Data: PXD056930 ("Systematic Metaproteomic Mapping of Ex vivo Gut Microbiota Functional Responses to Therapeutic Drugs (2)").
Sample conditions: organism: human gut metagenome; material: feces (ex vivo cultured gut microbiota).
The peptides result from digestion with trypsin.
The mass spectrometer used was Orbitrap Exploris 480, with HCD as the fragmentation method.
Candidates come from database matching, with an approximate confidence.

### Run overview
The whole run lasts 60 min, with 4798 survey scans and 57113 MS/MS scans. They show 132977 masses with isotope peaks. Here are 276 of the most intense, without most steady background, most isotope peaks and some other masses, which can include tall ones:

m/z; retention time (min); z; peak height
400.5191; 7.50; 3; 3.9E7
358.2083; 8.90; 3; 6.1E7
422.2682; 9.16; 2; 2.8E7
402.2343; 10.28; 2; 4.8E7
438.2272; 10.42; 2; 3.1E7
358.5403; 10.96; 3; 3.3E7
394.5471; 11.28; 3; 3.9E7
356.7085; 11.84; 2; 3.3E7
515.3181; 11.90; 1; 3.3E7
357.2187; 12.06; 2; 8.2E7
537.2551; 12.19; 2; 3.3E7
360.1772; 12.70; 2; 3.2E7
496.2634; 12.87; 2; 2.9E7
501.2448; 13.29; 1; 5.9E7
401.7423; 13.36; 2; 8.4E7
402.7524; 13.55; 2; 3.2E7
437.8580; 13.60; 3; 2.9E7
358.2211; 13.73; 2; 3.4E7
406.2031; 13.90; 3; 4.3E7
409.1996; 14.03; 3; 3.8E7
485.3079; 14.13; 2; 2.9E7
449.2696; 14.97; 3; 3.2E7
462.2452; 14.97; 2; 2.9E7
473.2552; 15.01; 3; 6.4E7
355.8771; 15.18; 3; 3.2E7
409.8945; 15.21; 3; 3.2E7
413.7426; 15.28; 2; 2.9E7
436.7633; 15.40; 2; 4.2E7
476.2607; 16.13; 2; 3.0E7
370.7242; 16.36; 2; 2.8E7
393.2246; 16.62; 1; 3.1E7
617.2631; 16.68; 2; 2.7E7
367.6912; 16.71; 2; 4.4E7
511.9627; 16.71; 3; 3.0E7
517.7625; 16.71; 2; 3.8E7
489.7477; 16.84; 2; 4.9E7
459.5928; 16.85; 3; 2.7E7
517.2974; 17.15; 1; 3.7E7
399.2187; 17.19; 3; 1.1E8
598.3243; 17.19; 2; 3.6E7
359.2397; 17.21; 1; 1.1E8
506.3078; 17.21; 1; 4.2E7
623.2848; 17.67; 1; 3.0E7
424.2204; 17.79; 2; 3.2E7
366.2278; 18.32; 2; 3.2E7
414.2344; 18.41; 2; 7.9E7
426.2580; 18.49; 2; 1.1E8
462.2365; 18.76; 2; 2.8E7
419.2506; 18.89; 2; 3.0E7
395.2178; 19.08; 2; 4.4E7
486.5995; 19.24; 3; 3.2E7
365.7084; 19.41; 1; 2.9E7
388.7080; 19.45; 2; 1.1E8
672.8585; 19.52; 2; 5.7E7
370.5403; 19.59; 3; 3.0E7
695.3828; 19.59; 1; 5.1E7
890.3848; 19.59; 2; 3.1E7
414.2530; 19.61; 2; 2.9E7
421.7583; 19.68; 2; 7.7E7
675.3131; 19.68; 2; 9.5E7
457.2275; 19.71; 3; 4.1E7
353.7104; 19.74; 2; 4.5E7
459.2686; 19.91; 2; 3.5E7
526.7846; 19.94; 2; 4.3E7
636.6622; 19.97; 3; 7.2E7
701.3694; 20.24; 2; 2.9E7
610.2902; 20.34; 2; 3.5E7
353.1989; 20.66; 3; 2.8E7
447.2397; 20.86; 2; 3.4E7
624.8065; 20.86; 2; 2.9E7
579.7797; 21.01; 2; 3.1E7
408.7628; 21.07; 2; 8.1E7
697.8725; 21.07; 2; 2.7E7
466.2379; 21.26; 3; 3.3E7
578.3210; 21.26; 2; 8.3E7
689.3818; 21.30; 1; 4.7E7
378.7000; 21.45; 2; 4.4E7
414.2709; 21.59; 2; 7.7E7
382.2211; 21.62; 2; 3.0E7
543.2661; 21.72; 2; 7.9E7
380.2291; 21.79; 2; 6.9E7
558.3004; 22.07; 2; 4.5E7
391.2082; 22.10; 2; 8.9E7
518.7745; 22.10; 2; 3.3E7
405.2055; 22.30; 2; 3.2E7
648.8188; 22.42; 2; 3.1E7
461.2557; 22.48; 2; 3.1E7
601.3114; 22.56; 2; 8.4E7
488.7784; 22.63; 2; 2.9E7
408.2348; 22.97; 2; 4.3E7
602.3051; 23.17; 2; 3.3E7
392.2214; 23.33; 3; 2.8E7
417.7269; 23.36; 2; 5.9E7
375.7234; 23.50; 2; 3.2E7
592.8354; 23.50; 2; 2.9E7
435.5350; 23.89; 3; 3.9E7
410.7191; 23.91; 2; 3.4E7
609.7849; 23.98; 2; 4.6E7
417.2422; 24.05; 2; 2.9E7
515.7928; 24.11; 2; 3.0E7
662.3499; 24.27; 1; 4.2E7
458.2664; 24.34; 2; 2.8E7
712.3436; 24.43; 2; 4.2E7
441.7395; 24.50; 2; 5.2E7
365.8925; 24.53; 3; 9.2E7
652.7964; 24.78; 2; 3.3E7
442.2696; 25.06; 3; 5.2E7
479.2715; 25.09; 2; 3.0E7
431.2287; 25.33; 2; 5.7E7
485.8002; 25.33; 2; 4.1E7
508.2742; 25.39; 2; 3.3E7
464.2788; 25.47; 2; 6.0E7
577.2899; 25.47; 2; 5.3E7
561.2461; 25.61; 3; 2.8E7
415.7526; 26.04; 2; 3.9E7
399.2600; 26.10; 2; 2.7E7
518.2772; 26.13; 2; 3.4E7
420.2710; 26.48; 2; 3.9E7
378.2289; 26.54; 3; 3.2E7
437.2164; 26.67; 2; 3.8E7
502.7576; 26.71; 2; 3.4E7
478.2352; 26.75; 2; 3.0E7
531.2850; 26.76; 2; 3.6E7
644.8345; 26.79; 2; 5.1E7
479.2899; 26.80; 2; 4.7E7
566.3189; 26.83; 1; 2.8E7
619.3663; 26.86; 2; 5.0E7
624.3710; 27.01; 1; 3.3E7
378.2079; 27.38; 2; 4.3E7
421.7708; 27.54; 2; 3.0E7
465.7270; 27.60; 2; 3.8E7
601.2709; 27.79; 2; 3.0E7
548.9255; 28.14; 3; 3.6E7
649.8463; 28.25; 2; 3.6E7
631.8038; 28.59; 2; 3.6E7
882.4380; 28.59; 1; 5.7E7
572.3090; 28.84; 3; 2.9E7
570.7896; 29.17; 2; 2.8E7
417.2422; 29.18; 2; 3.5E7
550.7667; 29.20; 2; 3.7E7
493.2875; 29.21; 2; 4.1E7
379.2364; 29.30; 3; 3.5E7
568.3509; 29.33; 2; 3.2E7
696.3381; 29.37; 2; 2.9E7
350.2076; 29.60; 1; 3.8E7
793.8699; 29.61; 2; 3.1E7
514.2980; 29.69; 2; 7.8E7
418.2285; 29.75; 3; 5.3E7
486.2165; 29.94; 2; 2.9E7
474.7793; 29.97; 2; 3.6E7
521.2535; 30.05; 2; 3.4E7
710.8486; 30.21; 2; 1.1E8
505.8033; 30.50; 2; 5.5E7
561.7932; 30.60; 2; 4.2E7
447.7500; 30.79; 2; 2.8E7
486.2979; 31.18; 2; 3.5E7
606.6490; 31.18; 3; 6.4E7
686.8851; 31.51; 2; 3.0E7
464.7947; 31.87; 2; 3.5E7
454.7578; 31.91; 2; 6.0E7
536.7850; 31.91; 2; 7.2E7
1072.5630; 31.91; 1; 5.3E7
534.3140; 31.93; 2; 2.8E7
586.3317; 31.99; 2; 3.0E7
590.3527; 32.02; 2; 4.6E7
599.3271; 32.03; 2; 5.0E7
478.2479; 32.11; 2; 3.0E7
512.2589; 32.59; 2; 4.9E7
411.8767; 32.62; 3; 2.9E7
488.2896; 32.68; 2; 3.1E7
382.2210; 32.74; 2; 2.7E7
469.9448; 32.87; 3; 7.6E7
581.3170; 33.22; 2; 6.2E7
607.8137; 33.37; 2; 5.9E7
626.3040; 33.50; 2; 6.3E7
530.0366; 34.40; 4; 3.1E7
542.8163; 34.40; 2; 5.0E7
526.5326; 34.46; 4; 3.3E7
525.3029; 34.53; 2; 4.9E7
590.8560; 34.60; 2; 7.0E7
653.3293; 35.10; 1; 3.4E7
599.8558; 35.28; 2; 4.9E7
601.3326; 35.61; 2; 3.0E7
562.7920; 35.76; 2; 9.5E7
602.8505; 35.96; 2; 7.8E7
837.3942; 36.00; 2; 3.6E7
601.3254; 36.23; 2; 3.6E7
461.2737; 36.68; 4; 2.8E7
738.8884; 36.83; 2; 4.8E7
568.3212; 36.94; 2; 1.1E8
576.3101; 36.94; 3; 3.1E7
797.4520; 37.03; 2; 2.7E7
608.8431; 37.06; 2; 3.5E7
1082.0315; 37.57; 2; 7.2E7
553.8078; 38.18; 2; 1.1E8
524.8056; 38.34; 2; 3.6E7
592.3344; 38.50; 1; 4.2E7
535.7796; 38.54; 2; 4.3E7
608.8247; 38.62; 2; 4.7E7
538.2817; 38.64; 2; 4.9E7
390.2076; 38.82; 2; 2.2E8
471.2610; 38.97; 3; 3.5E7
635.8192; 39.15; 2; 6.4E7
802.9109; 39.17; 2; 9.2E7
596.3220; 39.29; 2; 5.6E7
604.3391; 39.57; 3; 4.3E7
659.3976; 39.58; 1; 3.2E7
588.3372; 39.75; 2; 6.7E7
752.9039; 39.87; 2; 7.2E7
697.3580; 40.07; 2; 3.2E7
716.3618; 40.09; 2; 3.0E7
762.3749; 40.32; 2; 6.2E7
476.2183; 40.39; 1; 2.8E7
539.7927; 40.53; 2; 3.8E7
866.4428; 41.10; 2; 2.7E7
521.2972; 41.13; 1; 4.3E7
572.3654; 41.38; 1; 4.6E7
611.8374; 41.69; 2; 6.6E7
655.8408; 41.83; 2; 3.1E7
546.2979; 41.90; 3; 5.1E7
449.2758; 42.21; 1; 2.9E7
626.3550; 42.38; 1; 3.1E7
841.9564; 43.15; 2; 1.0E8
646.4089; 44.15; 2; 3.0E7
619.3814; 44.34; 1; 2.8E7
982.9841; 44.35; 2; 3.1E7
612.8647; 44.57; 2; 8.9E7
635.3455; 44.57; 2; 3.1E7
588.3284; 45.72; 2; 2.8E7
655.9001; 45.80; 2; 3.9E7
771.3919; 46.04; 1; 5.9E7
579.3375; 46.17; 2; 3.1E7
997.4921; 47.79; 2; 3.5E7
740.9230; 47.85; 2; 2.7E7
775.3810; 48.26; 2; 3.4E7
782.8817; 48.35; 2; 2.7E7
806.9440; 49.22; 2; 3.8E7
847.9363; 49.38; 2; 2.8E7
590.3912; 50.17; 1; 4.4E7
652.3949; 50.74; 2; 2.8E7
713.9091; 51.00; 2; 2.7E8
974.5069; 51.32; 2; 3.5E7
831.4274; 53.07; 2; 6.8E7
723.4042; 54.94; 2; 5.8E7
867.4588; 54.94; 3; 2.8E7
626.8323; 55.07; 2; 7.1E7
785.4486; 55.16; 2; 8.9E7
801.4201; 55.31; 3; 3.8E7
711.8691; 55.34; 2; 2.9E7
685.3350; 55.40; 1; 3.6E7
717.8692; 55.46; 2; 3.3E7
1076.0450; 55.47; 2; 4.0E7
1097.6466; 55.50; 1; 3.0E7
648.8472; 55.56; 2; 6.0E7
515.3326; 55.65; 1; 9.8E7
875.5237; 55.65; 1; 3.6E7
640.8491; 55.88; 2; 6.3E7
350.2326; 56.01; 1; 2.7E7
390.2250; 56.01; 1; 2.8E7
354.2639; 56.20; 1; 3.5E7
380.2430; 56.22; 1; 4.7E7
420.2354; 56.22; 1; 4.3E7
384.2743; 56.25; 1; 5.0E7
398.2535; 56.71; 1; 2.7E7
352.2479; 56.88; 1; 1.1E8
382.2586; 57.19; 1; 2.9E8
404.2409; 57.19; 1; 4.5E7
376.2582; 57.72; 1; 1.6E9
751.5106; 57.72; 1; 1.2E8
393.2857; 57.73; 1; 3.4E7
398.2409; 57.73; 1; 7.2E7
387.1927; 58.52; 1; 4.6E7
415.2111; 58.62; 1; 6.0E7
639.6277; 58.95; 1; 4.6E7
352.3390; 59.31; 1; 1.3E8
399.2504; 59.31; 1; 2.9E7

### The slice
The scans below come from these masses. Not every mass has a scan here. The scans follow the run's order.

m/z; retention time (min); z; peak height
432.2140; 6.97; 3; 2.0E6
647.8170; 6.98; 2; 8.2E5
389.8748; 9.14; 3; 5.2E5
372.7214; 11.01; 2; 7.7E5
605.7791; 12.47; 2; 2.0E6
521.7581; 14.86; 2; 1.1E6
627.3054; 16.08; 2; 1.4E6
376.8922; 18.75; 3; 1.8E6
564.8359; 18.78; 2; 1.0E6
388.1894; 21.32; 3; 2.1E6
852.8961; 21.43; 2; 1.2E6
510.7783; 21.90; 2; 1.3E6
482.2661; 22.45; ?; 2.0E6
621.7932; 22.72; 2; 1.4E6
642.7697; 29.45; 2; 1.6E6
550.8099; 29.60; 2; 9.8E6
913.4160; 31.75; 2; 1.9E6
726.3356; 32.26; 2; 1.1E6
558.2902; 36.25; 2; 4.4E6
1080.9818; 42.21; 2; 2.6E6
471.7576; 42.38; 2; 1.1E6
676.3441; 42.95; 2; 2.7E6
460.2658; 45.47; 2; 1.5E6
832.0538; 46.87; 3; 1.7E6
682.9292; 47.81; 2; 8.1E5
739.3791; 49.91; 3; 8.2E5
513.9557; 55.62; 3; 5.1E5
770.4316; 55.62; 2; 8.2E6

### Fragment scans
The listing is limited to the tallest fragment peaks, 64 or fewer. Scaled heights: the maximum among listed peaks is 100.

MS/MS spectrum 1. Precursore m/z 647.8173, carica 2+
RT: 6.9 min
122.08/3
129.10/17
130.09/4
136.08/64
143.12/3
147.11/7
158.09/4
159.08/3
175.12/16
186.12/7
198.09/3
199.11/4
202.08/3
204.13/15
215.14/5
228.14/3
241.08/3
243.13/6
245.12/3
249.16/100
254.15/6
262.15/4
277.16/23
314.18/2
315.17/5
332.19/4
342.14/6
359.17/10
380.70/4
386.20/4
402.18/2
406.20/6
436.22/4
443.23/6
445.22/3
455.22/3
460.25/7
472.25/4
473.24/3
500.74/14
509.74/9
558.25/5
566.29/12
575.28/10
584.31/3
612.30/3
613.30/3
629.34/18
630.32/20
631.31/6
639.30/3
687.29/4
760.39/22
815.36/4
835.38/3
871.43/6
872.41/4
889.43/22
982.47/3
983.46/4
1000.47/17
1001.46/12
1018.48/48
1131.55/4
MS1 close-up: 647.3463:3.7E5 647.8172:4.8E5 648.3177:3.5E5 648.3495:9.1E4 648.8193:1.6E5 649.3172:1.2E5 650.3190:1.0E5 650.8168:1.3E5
Ions assigned: 147.11 (y1 +K), 204.13 (y2 +G), 332.19 (y3 +Q), 460.25 (y4 +Q), 575.28 (y5 +D), 760.39 (y7 +GK), 380.70 (y7++), 889.43 (y8 +E), 445.22 (y8++), 1018.48 (y9 +E), 509.74 (y9++), 1131.55 (y10 +I), 566.29 (y10++), 277.16 (b2 +YI), 406.20 (b3 +E), 835.38 (b7), 129.10 (y1-H2O), 130.09 (y1-NH3), 186.12 (y2-H2O), 314.18 (y3-H2O), 315.17 (y3-NH3), 443.23 (y4-NH3), 558.25 (y5-NH3), 871.43 (y8-H2O), 872.41 (y8-NH3), 436.22 (y8-H2O++), 1000.47 (y9-H2O), 1001.46 (y9-NH3), 500.74 (y9-H2O++), 249.16 (a2), 639.30 (prec-NH3++), 215.14 (IE-CO internal), 243.13 (IE internal), 136.08 (imm Y)
Suggested sequence: YIEEGKDQQGK
Estimated confidence: 99%

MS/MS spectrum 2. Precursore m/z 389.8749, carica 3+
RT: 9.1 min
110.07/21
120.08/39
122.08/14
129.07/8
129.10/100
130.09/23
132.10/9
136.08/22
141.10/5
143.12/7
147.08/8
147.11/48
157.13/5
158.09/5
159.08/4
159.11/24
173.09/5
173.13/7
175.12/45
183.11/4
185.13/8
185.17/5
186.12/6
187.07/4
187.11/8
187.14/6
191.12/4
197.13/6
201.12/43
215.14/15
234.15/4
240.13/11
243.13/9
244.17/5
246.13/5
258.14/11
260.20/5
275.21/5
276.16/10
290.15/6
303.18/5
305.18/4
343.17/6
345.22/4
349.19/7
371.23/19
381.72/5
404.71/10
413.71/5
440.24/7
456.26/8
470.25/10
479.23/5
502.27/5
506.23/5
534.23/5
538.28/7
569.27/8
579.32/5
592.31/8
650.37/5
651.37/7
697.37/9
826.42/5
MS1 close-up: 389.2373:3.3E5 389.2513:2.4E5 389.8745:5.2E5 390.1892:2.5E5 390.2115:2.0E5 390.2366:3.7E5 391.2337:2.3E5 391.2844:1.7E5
Ions assigned: 175.12 (y1 +R), 303.18 (y2 +Q), 440.24 (y3 +H), 569.27 (y4 +E), 697.37 (y5 +K), 349.19 (y5++), 826.42 (y6 +E), 413.71 (y6++), 470.25 (y7++ +I), 158.09 (y1-NH3), 404.71 (y6-H2O++), 201.12 (a2), 110.07 (imm H)
Suggested sequence: DIIEKEHQR
Estimated confidence: 99%

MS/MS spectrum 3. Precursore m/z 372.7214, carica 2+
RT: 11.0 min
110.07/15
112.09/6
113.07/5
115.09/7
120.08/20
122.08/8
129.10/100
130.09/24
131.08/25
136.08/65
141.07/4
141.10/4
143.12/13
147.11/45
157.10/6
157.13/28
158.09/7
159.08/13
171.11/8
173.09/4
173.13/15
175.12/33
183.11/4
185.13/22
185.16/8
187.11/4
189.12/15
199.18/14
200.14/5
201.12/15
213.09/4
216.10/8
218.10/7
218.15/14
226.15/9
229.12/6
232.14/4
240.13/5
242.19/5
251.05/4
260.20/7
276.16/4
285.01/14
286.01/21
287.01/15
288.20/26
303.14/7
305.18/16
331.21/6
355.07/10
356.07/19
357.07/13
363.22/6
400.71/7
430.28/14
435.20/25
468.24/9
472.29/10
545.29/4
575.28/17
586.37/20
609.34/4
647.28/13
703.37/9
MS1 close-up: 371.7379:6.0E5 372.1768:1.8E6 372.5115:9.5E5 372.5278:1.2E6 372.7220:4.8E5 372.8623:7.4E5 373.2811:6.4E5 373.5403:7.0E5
Ions assigned: 175.12 (y1 +R), 232.14 (y2 +G), 331.21 (y3 +V), 430.28 (y4 +V), 586.37 (y6 +GV), 159.08 (b2 +SA), 216.10 (b3 +G), 158.09 (y1-NH3), 141.07 (b2-H2O), 131.08 (a2), 112.09 (imm R-NH3)
Suggested sequence: SAGVVVGR
Estimated confidence: 65%
Lower-ranked matches: SAGVLAAR (15%); SAGLQLR (5%); something unlisted (15%)

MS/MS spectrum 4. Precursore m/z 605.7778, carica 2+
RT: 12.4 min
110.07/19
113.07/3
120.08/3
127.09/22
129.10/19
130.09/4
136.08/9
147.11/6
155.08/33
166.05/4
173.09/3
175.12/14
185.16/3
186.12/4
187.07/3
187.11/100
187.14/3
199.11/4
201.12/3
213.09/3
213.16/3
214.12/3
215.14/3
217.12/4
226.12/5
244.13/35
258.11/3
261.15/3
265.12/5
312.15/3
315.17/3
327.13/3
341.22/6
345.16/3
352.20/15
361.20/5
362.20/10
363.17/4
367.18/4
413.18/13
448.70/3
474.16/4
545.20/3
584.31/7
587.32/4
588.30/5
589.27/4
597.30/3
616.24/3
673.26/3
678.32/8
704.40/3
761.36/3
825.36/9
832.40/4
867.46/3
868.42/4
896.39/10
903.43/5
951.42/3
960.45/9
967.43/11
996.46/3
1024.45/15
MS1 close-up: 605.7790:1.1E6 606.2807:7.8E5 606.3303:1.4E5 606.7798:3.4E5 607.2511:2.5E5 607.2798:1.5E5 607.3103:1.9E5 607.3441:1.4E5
Ions assigned: 187.11 (y2 +PA), 244.13 (y3 +G), 315.17 (y4 +A), 215.14 (b2 +TL), 352.20 (b3 +H), 678.32 (b6 +PDN), 825.36 (b7 +M(+15.99)), 413.18 (b7++), 896.39 (b8 +A), 448.70 (b8++), 967.43 (b9 +A), 1024.45 (b10 +G), 226.12 (y3-H2O), 761.36 (b7-CH4SO), 903.43 (b9-CH4SO), 960.45 (b10-CH4SO), 187.14 (a2), 127.09 (GP-CO internal), 155.08 (GP internal), 213.09 (PD internal), 327.13 (PDN internal), 474.16 (PDNM(+15.99) internal), 545.20 (PDNM(+15.99)A internal), 616.24 (PDNM(+15.99)AA internal), 110.07 (imm H)
Suggested sequence: TLHPDNM(+15.99)AAGPA
Estimated confidence: 99%

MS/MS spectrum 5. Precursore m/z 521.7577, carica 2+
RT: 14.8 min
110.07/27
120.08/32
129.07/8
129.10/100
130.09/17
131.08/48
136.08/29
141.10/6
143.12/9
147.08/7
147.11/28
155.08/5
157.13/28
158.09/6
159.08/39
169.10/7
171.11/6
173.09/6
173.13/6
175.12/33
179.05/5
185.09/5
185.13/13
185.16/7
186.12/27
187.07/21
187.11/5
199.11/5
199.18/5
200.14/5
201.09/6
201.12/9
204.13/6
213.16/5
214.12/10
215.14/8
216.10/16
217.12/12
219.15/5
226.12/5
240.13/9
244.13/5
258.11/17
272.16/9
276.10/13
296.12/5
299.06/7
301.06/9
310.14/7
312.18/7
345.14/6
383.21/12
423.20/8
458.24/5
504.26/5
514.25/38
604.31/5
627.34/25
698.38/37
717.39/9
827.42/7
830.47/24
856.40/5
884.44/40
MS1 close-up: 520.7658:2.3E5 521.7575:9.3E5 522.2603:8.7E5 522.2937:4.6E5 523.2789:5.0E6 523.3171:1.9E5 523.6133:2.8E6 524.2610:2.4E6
Ions assigned: 175.12 (y1 +R), 312.18 (y2 +H), 383.21 (y3 +A), 514.25 (y4 +M), 627.34 (y5 +I), 698.38 (y6 +A), 827.42 (y7 +E), 884.44 (y8 +G), 159.08 (b2 +SA), 216.10 (b3 +G), 345.14 (b4 +E), 158.09 (y1-NH3), 131.08 (a2), 258.11 (AGE internal), 110.07 (imm H)
Suggested sequence: SAGEAIMAHR
Estimated confidence: 99%

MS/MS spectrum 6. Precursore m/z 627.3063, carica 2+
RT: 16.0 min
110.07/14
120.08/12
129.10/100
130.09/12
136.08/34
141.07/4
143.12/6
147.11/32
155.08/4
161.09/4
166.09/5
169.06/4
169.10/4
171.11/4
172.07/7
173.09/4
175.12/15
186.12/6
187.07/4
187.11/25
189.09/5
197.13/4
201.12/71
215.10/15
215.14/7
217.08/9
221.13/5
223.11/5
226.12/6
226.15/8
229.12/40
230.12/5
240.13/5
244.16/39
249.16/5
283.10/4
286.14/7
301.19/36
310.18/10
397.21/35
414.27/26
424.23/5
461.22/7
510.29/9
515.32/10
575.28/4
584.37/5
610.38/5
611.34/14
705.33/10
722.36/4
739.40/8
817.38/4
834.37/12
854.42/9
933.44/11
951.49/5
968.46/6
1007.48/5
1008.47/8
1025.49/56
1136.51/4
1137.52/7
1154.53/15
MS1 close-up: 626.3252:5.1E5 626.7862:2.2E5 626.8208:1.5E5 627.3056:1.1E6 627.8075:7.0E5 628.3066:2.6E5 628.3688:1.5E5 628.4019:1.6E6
Ions assigned: 147.11 (y1 +K), 310.18 (y2 +Y), 397.21 (y3 +S), 510.29 (y4 +I), 611.34 (y5 +T), 739.40 (y6 +Q), 854.42 (y7 +D), 968.46 (y8 +N), 1025.49 (y9 +G), 1154.53 (y10 +E), 229.12 (b2 +VE), 286.14 (b3 +G), 129.10 (y1-H2O), 130.09 (y1-NH3), 722.36 (y6-NH3), 1007.48 (y9-H2O), 1008.47 (y9-NH3), 1136.51 (y10-H2O), 201.12 (a2), 169.06 (EG-H2O internal), 172.07 (GN internal), 187.07 (EG internal), 197.13 (TI-H2O internal), 215.14 (TI internal), 136.08 (imm Y)
Suggested sequence: VEGNDQTISYK
Estimated confidence: 99%

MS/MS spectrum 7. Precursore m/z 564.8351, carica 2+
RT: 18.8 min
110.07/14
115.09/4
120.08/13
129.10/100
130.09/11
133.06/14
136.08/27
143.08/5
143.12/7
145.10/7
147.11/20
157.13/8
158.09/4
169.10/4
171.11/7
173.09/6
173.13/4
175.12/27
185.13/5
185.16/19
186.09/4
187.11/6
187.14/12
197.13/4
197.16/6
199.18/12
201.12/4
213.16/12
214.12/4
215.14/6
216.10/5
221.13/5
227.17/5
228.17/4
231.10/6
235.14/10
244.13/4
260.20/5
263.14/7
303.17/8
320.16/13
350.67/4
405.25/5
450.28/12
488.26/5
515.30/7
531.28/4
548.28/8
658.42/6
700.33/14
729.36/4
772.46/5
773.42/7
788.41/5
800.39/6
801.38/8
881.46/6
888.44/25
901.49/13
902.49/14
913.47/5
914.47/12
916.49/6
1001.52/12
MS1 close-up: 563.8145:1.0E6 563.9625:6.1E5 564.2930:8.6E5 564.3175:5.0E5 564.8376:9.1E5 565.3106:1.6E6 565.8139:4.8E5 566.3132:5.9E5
Ions assigned: 147.11 (y1 +K), 260.20 (y2 +I), 658.42 (y6), 772.46 (y7 +N), 901.49 (y8 +E), 515.30 (y9++ +K), 228.17 (b2 +VK), 129.10 (y1-H2O), 130.09 (y1-NH3), 902.49 (y8 13C)
Suggested sequence: VKENPITSIK
Estimated confidence: 90%

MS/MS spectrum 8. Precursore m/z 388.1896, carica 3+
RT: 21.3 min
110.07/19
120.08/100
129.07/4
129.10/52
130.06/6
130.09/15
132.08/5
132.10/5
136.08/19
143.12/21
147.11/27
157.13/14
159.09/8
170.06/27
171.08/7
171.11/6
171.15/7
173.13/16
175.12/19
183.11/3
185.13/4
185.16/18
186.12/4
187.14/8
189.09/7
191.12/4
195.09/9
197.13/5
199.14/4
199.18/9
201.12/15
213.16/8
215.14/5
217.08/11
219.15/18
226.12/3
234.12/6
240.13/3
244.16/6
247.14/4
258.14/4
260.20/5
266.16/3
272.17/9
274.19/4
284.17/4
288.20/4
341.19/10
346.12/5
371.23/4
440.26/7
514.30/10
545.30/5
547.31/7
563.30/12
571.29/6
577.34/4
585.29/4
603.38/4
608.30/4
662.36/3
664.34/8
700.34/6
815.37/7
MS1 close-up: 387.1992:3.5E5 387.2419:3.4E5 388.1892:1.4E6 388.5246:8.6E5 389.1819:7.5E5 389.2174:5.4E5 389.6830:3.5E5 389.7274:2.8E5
Ions assigned: 147.11 (y1 +K), 284.17 (y2 +H), 341.19 (y3 +G), 440.26 (y4 +V), 571.29 (y5 +M), 700.34 (y6 +E), 815.37 (y7 +D), 247.14 (b2 +FV), 129.10 (y1-H2O), 130.09 (y1-NH3), 266.16 (y2-H2O), 219.15 (a2), 346.12 (TDE internal), 110.07 (imm H), 120.08 (imm F)
Suggested sequence: FVTDEMVGHK
Estimated confidence: 99%

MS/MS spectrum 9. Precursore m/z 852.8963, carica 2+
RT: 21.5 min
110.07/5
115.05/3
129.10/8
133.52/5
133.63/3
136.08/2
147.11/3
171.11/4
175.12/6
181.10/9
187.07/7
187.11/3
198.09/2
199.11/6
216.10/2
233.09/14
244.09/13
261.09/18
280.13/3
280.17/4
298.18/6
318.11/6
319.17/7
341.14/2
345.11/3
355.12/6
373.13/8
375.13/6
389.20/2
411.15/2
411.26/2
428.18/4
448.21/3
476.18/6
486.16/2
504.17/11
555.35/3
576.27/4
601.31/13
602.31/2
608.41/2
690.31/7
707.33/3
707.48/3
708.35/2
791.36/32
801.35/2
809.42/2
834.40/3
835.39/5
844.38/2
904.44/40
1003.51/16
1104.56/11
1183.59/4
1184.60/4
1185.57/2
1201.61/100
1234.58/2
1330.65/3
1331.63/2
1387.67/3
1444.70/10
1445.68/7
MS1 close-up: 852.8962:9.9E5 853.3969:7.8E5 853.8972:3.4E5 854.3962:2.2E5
Ions assigned: 175.12 (y1 +R), 319.17 (y3 +GS), 448.21 (y4 +E), 576.27 (y5 +Q), 690.31 (y6 +N), 791.36 (y7 +T), 904.44 (y8 +I), 1003.51 (y9 +V), 1104.56 (y10 +T), 1201.61 (y11 +P), 601.31 (y11++), 1330.65 (y12 +E), 1387.67 (y13 +G), 1444.70 (y14 +G), 261.09 (b2 +ME), 318.11 (b3 +G), 375.13 (b4 +G), 504.17 (b5 +E), 801.35 (b8 +PTV), 1183.59 (y11-H2O), 1184.60 (y11-NH3), 486.16 (b5-H2O), 233.09 (a2), 476.18 (a5), 844.38 (prec-NH3++), 115.05 (GG internal), 171.11 (PT-CO internal), 181.10 (PT-H2O internal), 187.07 (EG internal), 198.09 (TN-H2O internal), 199.11 (PT internal), 216.10 (TN internal), 244.09 (EGG internal), 298.18 (PTV internal), 341.14 (GGEP internal), 373.13 (EGGE internal), 411.26 (PTVI internal)
Suggested sequence: MEGGEPTVITNQEGSR
Estimated confidence: 99%

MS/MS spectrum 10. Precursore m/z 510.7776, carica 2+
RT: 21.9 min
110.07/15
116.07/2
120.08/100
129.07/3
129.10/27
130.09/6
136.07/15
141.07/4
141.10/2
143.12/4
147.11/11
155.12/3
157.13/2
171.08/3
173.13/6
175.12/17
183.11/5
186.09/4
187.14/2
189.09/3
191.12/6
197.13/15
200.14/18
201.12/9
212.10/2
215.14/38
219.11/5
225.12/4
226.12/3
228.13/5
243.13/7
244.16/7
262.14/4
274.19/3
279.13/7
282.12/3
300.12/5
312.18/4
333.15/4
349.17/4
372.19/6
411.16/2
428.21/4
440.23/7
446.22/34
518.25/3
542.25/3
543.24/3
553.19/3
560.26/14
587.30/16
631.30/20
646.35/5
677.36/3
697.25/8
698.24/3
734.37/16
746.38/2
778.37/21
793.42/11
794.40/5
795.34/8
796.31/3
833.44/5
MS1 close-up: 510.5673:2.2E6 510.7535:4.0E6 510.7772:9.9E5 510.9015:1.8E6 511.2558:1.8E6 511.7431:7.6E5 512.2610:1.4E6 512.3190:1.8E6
Ions assigned: 175.12 (y1 +R), 274.19 (y2 +V), 518.25 (y4 +DE), 646.35 (y5 +K), 793.42 (y6 +F), 228.13 (b2 +NL), 200.14 (a2), 120.08 (imm F)
Suggested sequence: NLFKDEVR
Estimated confidence: 95%
Looks chimeric with: GSHENGDVFFQHR [z=3] - 282.12 (b3), 312.18 (y2), 411.16 (b4), 440.23 (y3), 587.30 (y4), 697.25 (b7), 734.37 (y5), 833.44 (y6)

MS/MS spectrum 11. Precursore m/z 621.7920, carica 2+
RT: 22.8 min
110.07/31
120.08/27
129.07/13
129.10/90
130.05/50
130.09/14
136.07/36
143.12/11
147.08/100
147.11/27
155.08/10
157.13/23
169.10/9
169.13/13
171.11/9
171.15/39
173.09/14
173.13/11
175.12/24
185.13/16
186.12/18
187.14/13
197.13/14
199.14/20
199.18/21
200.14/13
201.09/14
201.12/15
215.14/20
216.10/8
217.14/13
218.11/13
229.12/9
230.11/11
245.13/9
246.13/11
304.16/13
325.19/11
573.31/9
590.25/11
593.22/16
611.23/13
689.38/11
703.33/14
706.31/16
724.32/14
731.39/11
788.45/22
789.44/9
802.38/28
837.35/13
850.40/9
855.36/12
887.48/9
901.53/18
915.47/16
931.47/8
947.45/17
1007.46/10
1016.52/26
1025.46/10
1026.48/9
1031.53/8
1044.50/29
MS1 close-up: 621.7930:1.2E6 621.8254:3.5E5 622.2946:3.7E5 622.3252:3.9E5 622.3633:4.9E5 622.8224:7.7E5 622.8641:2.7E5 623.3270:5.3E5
Ions assigned: 147.08 (y1 +Q), 218.11 (y2 +A), 201.09 (b2 +EA), 611.23 (b6), 724.32 (b7 +I), 855.36 (b8 +M), 1025.46 (b10 +LG), 129.07 (y1-H2O), 130.05 (y1-NH3), 593.22 (b6-H2O), 706.31 (b7-H2O), 837.35 (b8-H2O), 1007.46 (b10-H2O), 173.09 (a2), 110.07 (imm H)
Suggested sequence: EAEGSHIMLGAQ
Estimated confidence: 99%

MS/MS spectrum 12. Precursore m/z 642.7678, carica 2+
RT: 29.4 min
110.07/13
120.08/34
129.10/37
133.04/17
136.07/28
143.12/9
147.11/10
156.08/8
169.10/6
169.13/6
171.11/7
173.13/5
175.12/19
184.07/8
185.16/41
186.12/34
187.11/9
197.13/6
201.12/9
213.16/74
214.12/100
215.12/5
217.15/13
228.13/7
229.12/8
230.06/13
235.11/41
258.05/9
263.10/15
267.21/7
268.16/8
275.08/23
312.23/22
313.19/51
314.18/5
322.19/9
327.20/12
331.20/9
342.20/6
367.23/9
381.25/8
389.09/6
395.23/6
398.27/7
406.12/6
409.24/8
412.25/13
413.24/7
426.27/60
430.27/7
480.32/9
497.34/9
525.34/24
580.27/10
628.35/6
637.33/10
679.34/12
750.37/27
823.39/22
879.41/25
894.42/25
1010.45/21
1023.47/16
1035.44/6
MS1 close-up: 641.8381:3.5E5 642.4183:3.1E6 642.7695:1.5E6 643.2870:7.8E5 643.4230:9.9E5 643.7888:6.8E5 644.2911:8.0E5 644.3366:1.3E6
Ions assigned: 175.12 (y1 +R), 322.19 (y2 +F), 580.27 (y4 +EE), 679.34 (y5 +V), 750.37 (y6 +A), 879.41 (y7 +E), 1010.45 (y8 +M), 275.08 (b2 +C(+57.02)N), 406.12 (b3 +M), 258.05 (b2-NH3), 389.09 (b3-NH3), 133.04 (a1), 120.08 (imm F)
Suggested sequence: C(+57.02)NMEAVEEFR
Estimated confidence: 99%

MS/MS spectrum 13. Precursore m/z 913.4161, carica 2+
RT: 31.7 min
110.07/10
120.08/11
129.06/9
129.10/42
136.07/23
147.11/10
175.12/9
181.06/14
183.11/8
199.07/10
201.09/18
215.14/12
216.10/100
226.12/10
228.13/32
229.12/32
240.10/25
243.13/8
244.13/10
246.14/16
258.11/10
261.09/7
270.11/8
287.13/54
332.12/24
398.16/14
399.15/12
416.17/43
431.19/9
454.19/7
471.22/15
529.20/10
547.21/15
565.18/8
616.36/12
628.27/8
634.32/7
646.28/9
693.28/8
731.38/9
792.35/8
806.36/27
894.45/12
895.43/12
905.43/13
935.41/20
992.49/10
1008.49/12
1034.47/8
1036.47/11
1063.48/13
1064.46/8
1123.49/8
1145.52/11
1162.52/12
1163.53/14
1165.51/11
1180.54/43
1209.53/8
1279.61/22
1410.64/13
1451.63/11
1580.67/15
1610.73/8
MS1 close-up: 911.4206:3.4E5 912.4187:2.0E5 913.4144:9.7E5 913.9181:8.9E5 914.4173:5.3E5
Ions assigned: 246.14 (y2 +QV), 616.36 (y5 +KIE), 894.45 (y7 +YD), 1008.49 (y8 +N), 1180.54 (y10 +GD), 1279.61 (y11 +V), 1410.64 (y12 +M), 1610.73 (y14 +AE), 216.10 (b2 +SQ), 287.13 (b3 +A), 416.17 (b4 +E), 547.21 (b5 +M), 646.28 (b6 +V), 1451.63 (b13), 1580.67 (b14 +E), 228.13 (y2-H2O), 229.12 (y2-NH3), 1162.52 (y10-H2O), 199.07 (b2-NH3), 270.11 (b3-NH3), 398.16 (b4-H2O), 399.15 (b4-NH3), 529.20 (b5-H2O), 628.27 (b6-H2O), 201.09 (AE internal), 215.14 (IE-CO internal), 240.10 (EQ-H2O internal), 243.13 (IE internal), 244.13 (DK internal), 258.11 (EQ internal), 261.09 (EM internal), 332.12 (AEM internal), 431.19 (AEMV internal), 136.07 (imm Y), 1163.53 (y10-H2O 13C)
Suggested sequence: SQAEMVGDNYDKIEQV
Estimated confidence: 99%

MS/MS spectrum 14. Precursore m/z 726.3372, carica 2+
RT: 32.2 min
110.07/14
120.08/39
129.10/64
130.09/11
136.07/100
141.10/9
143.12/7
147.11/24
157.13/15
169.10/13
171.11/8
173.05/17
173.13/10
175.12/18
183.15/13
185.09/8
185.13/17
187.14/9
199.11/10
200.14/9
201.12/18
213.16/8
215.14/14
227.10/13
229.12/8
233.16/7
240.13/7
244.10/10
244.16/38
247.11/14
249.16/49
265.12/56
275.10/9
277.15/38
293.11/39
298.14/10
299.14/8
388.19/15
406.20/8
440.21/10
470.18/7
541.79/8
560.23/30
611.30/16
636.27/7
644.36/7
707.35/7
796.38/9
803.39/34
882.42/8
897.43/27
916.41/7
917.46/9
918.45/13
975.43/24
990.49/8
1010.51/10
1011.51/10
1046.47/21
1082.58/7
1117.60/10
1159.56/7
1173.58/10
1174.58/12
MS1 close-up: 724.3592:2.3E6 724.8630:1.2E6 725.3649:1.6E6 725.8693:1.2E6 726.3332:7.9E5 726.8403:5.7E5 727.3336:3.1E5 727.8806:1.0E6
Ions assigned: 147.11 (y1 +K), 244.16 (y2 +P), 803.39 (y7), 975.43 (y9 +GD), 1046.47 (y10 +A), 1159.56 (y11 +L), 293.11 (b2 +EY), 406.20 (b3 +L), 129.10 (y1-H2O), 130.09 (y1-NH3), 275.10 (b2-H2O), 388.19 (b3-H2O), 265.12 (a2), 298.14 (PEA internal), 560.23 (PEAFD internal), 120.08 (imm F), 136.07 (imm Y)
Suggested sequence: EYLAGDPEAFDPK
Estimated confidence: 99%
Looks chimeric with: IYYITADSYAAAK [z=2] - 277.15 (b2), 440.21 (b3), 796.38 (y8), 897.43 (y9), 1010.51 (y10), 1173.58 (y11)

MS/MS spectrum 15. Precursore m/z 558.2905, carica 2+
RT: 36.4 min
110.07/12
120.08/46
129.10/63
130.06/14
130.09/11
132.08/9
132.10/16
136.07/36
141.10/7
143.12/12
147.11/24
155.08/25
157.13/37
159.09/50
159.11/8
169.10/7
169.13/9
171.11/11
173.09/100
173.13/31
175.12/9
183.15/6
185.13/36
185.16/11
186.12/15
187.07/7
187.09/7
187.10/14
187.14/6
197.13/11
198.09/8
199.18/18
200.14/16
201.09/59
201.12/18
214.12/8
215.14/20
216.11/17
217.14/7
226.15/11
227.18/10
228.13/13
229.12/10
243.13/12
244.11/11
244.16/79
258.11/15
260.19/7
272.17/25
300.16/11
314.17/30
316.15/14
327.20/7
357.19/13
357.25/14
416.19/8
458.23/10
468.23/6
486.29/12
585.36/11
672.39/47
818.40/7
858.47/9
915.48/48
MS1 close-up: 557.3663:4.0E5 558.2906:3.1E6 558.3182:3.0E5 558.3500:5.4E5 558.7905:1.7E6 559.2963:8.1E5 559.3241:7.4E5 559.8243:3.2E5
Ions assigned: 147.11 (y1 +K), 244.16 (y2 +P), 357.25 (y3 +L), 486.29 (y4 +E), 585.36 (y5 +V), 672.39 (y6 +S), 858.47 (y7 +W), 915.48 (y8 +G), 201.09 (b2 +AE), 258.11 (b3 +G), 129.10 (y1-H2O), 130.09 (y1-NH3), 226.15 (y2-H2O), 173.09 (a2), 316.15 (SVE internal), 159.09 (imm W)
Suggested sequence: AEGWSVELPK
Estimated confidence: 99%

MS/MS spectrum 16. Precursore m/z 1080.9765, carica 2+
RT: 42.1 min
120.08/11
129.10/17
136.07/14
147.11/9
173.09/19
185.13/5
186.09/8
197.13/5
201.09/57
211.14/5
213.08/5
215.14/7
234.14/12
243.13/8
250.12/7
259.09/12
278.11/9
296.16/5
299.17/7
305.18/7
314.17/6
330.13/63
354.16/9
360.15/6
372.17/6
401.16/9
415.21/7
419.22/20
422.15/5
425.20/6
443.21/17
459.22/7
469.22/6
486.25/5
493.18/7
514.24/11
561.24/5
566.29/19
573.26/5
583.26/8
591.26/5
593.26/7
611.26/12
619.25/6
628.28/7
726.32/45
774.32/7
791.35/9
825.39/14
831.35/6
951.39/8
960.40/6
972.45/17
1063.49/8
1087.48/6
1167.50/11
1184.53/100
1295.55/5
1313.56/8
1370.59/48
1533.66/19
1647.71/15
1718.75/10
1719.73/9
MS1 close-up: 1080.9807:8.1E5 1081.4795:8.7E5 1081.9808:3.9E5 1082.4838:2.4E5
Ions assigned: 147.11 (y1 +K), 234.14 (y2 +S), 305.18 (y3 +A), 419.22 (y4 +N), 566.29 (y5 +F), 726.32 (y6 +C(+57.02)), 825.39 (y7 +V), 972.45 (y8 +F), 1087.48 (y9 +D), 1184.53 (y10 +P), 1313.56 (y11 +E), 1370.59 (y12 +G), 1533.66 (y13 +Y), 1647.71 (y14 +N), 1718.75 (y15 +A), 201.09 (b2 +AE), 330.13 (b3 +E), 443.21 (b4 +L), 514.24 (b5 +A), 628.28 (b6 +N), 791.35 (b7 +Y), 129.10 (y1-H2O), 1167.50 (y10-NH3), 1295.55 (y11-H2O), 425.20 (b4-H2O), 611.26 (b6-NH3), 774.32 (b7-NH3), 831.35 (b8-NH3), 173.09 (a2), 415.21 (a4), 185.13 (LA internal), 186.09 (AN internal), 213.08 (PD internal), 215.14 (EL-CO internal), 243.13 (EL internal), 250.12 (NY-CO internal), 259.09 (EE internal), 278.11 (NY internal), 296.16 (ELA-H2O internal), 299.17 (LAN internal), 314.17 (ELA internal), 354.16 (EEL-H2O internal), 360.15 (PDF internal), 372.17 (EEL internal), 422.15 (C(+57.02)FN internal), 493.18 (C(+57.02)FNA internal), 619.25 (PDFVC(+57.02) internal), 120.08 (imm F), 136.07 (imm Y)
Suggested sequence: AEELANYGEPDFVC(+57.02)FNASK
Estimated confidence: 99%

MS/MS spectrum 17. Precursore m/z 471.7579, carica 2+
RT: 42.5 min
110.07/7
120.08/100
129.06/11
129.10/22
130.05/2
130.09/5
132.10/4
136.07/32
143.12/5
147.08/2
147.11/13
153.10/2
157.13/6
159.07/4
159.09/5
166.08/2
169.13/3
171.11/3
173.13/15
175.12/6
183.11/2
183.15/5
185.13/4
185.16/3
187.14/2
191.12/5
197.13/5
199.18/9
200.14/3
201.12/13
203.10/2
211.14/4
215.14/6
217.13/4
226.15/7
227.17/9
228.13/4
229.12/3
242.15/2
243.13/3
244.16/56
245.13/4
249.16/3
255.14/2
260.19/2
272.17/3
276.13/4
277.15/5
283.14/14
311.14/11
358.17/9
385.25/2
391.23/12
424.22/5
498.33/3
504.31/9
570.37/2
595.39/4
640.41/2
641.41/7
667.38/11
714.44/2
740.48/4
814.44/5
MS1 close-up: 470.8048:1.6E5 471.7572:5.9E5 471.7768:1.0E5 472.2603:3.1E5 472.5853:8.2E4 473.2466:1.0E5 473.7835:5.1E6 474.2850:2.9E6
Ions assigned: 147.11 (y1 +K), 244.16 (y2 +P), 391.23 (y3 +F), 504.31 (y4 +L), 667.38 (y5 +Y), 814.44 (y6 +F), 129.06 (b2 +GA), 276.13 (b3 +F), 129.10 (y1-H2O), 130.09 (y1-NH3), 226.15 (y2-H2O), 245.13 (FP internal), 249.16 (YL-CO internal), 277.15 (YL internal), 283.14 (FY-CO internal), 311.14 (FY internal), 424.22 (FYL internal), 120.08 (imm F), 136.07 (imm Y)
Suggested sequence: GAFYLFPK
Estimated confidence: 99%

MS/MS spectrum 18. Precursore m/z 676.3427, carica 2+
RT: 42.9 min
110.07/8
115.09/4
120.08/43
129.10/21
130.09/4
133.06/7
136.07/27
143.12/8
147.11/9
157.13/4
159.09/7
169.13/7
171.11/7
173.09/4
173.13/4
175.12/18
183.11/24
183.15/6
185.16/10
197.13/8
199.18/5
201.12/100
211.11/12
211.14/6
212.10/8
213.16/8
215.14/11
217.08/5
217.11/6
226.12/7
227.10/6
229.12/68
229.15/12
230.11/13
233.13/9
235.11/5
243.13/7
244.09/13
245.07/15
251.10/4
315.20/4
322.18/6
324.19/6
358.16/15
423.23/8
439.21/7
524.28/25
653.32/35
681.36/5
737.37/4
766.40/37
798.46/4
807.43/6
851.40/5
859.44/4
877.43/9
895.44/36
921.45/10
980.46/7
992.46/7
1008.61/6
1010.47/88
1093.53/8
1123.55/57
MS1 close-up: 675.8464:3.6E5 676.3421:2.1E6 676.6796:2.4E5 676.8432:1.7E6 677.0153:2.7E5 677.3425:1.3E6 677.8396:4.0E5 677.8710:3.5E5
Ions assigned: 175.12 (y1 +R), 322.18 (y2 +F), 423.23 (y3 +T), 524.28 (y4 +T), 653.32 (y5 +E), 766.40 (y6 +L), 895.44 (y7 +E), 1010.47 (y8 +D), 1123.55 (y9 +I), 229.12 (b2 +EV), 877.43 (y7-H2O), 992.46 (y8-H2O), 211.11 (b2-H2O), 324.19 (b3-H2O), 439.21 (b4-H2O), 201.12 (a2), 185.16 (VI-CO internal), 213.16 (VI internal), 215.14 (EL-CO internal), 217.08 (DE-CO internal), 243.13 (EL internal), 245.07 (DE internal), 358.16 (IDE internal), 120.08 (imm F)
Suggested sequence: EVIDELETTFR
Estimated confidence: 99%

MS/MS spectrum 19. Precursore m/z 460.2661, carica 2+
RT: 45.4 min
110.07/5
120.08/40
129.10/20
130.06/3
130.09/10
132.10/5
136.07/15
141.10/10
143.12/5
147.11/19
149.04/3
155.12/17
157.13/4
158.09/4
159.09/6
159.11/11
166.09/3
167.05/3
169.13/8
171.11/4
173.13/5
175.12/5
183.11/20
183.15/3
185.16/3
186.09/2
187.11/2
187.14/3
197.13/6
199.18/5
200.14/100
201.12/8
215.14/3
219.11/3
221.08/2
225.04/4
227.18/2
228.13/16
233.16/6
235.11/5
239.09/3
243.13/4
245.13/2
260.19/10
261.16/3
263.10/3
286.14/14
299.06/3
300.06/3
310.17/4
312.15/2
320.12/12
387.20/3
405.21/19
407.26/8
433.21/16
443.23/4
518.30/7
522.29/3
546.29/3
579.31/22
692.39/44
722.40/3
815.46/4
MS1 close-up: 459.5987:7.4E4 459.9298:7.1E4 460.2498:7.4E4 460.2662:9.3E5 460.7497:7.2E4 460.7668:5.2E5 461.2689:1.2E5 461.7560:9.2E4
Ions assigned: 147.11 (y1 +K), 260.19 (y2 +I), 407.26 (y3 +F), 522.29 (y4 +D), 579.31 (y5 +G), 692.39 (y6 +L), 228.13 (b2 +NI), 129.10 (y1-H2O), 130.09 (y1-NH3), 200.14 (a2), 143.12 (LG-CO internal), 171.11 (LG internal), 199.18 (IL-CO internal), 227.18 (IL internal), 233.16 (FI-CO internal), 235.11 (DF-CO internal), 261.16 (FI internal), 263.10 (DF internal), 286.14 (LGD internal), 320.12 (GDF internal), 433.21 (LGDF internal), 120.08 (imm F)
Suggested sequence: NILGDFIK
Estimated confidence: 99%

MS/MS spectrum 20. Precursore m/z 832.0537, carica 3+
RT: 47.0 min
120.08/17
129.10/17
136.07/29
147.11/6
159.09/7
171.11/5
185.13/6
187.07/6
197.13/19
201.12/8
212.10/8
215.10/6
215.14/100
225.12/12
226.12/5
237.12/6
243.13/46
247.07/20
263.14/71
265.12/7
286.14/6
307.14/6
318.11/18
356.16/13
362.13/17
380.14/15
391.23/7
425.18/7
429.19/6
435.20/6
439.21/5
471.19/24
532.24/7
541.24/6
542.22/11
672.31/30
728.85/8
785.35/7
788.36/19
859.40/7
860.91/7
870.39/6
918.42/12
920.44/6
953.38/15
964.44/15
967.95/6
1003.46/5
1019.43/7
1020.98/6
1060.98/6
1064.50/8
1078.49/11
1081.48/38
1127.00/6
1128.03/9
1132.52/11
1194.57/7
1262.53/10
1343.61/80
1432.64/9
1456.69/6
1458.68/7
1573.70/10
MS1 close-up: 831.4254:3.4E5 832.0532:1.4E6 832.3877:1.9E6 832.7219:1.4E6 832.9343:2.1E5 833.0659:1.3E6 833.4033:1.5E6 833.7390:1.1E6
Ions assigned: 263.14 (y2 +PF), 391.23 (y3 +K), 920.44 (y7), 1132.52 (y9 +PD), 1343.61 (y11 +PN), 672.31 (y11++), 1456.69 (y12 +I), 728.85 (y12++), 860.91 (y14++ +TY), 918.42 (y15++ +D), 967.95 (y16++ +V), 1003.46 (y17++ +A), 1060.98 (y18++ +D), 243.13 (b2 +EL), 225.12 (b2-H2O), 356.16 (b3-H2O), 471.19 (b4-H2O), 542.22 (b5-H2O), 215.14 (a2), 171.11 (AV internal), 187.07 (DA internal), 212.10 (PN internal), 215.10 (VD internal), 237.12 (TY-CO internal), 247.07 (MD internal), 265.12 (TY internal), 286.14 (DAV internal), 318.11 (MDA internal), 362.13 (DTY-H2O internal), 380.14 (DTY internal), 120.08 (imm F), 136.07 (imm Y)
Suggested sequence: ELMDAVDTYIPNPDREEDKPF
Estimated confidence: 99%

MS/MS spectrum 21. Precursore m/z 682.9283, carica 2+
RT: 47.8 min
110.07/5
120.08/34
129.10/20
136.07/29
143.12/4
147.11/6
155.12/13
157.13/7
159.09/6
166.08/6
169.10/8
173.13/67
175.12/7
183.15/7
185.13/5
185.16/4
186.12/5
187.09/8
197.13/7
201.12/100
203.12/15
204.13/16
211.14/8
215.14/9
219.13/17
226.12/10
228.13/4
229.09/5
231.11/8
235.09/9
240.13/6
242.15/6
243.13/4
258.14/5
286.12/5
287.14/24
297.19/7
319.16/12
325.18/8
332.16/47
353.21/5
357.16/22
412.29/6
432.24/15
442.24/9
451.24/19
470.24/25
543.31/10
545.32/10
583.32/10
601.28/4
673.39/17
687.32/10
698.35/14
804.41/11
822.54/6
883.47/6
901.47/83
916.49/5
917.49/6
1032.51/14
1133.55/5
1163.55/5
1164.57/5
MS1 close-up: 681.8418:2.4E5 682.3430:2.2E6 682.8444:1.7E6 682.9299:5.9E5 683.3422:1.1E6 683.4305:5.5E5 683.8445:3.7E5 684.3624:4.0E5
Ions assigned: 219.13 (y2 +TV), 543.31 (y6), 412.29 (b4), 822.54 (b8), 201.12 (y2-H2O), 143.12 (a2)
Suggested sequence: IGKLPISIPAGVTV
Estimated confidence: 40%
Lower-ranked matches: something unlisted (60%)

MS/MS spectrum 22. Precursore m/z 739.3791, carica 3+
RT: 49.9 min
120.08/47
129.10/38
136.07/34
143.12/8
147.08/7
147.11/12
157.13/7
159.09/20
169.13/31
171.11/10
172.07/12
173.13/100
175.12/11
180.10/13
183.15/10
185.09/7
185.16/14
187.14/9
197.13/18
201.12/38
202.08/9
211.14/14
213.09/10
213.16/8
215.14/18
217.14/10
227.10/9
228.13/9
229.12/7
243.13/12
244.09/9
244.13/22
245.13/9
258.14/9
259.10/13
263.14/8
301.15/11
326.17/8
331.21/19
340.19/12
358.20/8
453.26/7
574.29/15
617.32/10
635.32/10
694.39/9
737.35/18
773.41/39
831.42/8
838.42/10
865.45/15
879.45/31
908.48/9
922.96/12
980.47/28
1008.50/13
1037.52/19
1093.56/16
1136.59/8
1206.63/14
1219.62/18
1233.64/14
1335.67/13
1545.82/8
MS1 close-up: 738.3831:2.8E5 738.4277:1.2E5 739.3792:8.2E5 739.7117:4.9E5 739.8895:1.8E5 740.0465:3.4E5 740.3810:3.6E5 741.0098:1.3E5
Ions assigned: 175.12 (y1 +R), 331.21 (y3 +GV), 574.29 (y6 +GAD), 737.35 (y7 +Y), 865.45 (y8 +K), 980.47 (y9 +D), 1093.56 (y10 +I), 1206.63 (y11 +L), 1335.67 (y12 +E), 1545.82 (y14 +PL), 773.41 (y14++), 879.45 (y16++ +PD), 922.96 (y17++ +S), 1008.50 (y19++ +GN), 201.12 (b2 +SL), 258.14 (b3 +G), 173.13 (a2), 143.12 (LG-CO internal), 171.11 (LG internal), 172.07 (GN internal), 183.15 (PL-CO internal), 185.09 (SP internal), 202.08 (NS internal), 211.14 (PL internal), 213.09 (PD internal), 215.14 (LE-CO internal), 229.12 (ID internal), 243.13 (LE internal), 244.09 (GAD internal), 244.13 (DK internal), 259.10 (GNS internal), 326.17 (DPL internal), 340.19 (PLE internal), 136.07 (imm Y)
Suggested sequence: SLGNSPDPLELIDKYGADGVR
Estimated confidence: 99%

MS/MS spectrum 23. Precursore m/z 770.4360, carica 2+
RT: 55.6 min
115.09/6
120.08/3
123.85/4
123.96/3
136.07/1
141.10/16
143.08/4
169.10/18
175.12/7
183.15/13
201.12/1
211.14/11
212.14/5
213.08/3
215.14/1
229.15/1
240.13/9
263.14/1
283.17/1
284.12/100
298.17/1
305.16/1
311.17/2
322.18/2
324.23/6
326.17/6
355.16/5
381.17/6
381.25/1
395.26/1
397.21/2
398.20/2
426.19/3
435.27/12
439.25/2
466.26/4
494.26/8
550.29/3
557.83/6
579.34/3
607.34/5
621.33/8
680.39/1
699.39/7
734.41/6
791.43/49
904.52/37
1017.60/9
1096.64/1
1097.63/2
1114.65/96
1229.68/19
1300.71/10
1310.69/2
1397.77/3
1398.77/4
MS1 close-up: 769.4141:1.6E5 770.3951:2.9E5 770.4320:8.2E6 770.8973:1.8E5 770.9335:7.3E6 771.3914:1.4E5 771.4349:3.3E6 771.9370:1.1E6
Ions assigned: 175.12 (y1 +R), 322.18 (y2 +F), 435.27 (y3 +L), 550.29 (y4 +D), 621.33 (y5 +A), 734.41 (y6 +L), 791.43 (y7 +G), 904.52 (y8 +L), 1017.60 (y9 +I), 1114.65 (y10 +P), 557.83 (y10++), 1229.68 (y11 +D), 1300.71 (y12 +A), 1397.77 (y13 +P), 699.39 (y13++), 143.08 (b2 +AA), 240.13 (b3 +P), 311.17 (b4 +A), 426.19 (b5 +D), 305.16 (y2-NH3), 1096.64 (y10-H2O), 1097.63 (y10-NH3), 115.09 (a2), 212.14 (a3), 283.17 (a4), 141.10 (AP-CO internal), 169.10 (AP internal), 183.15 (PI-CO internal), 211.14 (PI internal), 213.08 (DP internal), 284.12 (PAD internal), 324.23 (PIL internal), 326.17 (DPI internal), 355.16 (APAD internal), 381.17 (PADP internal), 381.25 (PILG internal), 397.21 (ADPI internal), 439.25 (DPIL internal), 494.26 (PADPI internal), 607.34 (PADPIL internal), 120.08 (imm F), 1398.77 (y13 13C)
Suggested sequence: AAPADPILGLADLFR
Estimated confidence: 90%

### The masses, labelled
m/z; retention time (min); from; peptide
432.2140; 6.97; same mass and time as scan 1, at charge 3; YIEEGKDQQGK
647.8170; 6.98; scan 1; YIEEGKDQQGK
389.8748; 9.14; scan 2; DIIEKEHQR
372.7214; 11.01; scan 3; SAGVVVGR (uncertain)
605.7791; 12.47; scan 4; TLHPDNM(+15.99)AAGPA
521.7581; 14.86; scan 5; SAGEAIMAHR
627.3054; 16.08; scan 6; VEGNDQTISYK
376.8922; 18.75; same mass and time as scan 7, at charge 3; VKENPITSIK
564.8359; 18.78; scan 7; VKENPITSIK
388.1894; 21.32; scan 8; FVTDEMVGHK
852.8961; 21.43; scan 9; MEGGEPTVITNQEGSR
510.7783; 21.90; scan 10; NLFKDEVR
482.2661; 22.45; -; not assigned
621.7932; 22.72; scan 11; EAEGSHIMLGAQ
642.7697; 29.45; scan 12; C(+57.02)NMEAVEEFR
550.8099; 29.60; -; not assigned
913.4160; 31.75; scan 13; SQAEMVGDNYDKIEQV
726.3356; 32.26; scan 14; EYLAGDPEAFDPK
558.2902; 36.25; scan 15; AEGWSVELPK
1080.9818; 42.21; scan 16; AEELANYGEPDFVC(+57.02)FNASK
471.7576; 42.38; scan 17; GAFYLFPK
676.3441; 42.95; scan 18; EVIDELETTFR
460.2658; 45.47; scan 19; NILGDFIK
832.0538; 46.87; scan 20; ELMDAVDTYIPNPDREEDKPF
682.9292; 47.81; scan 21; IGKLPISIPAGVTV (only a guess)
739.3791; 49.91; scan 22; SLGNSPDPLELIDKYGADGVR
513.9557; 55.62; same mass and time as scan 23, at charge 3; AAPADPILGLADLFR
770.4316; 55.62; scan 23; AAPADPILGLADLFR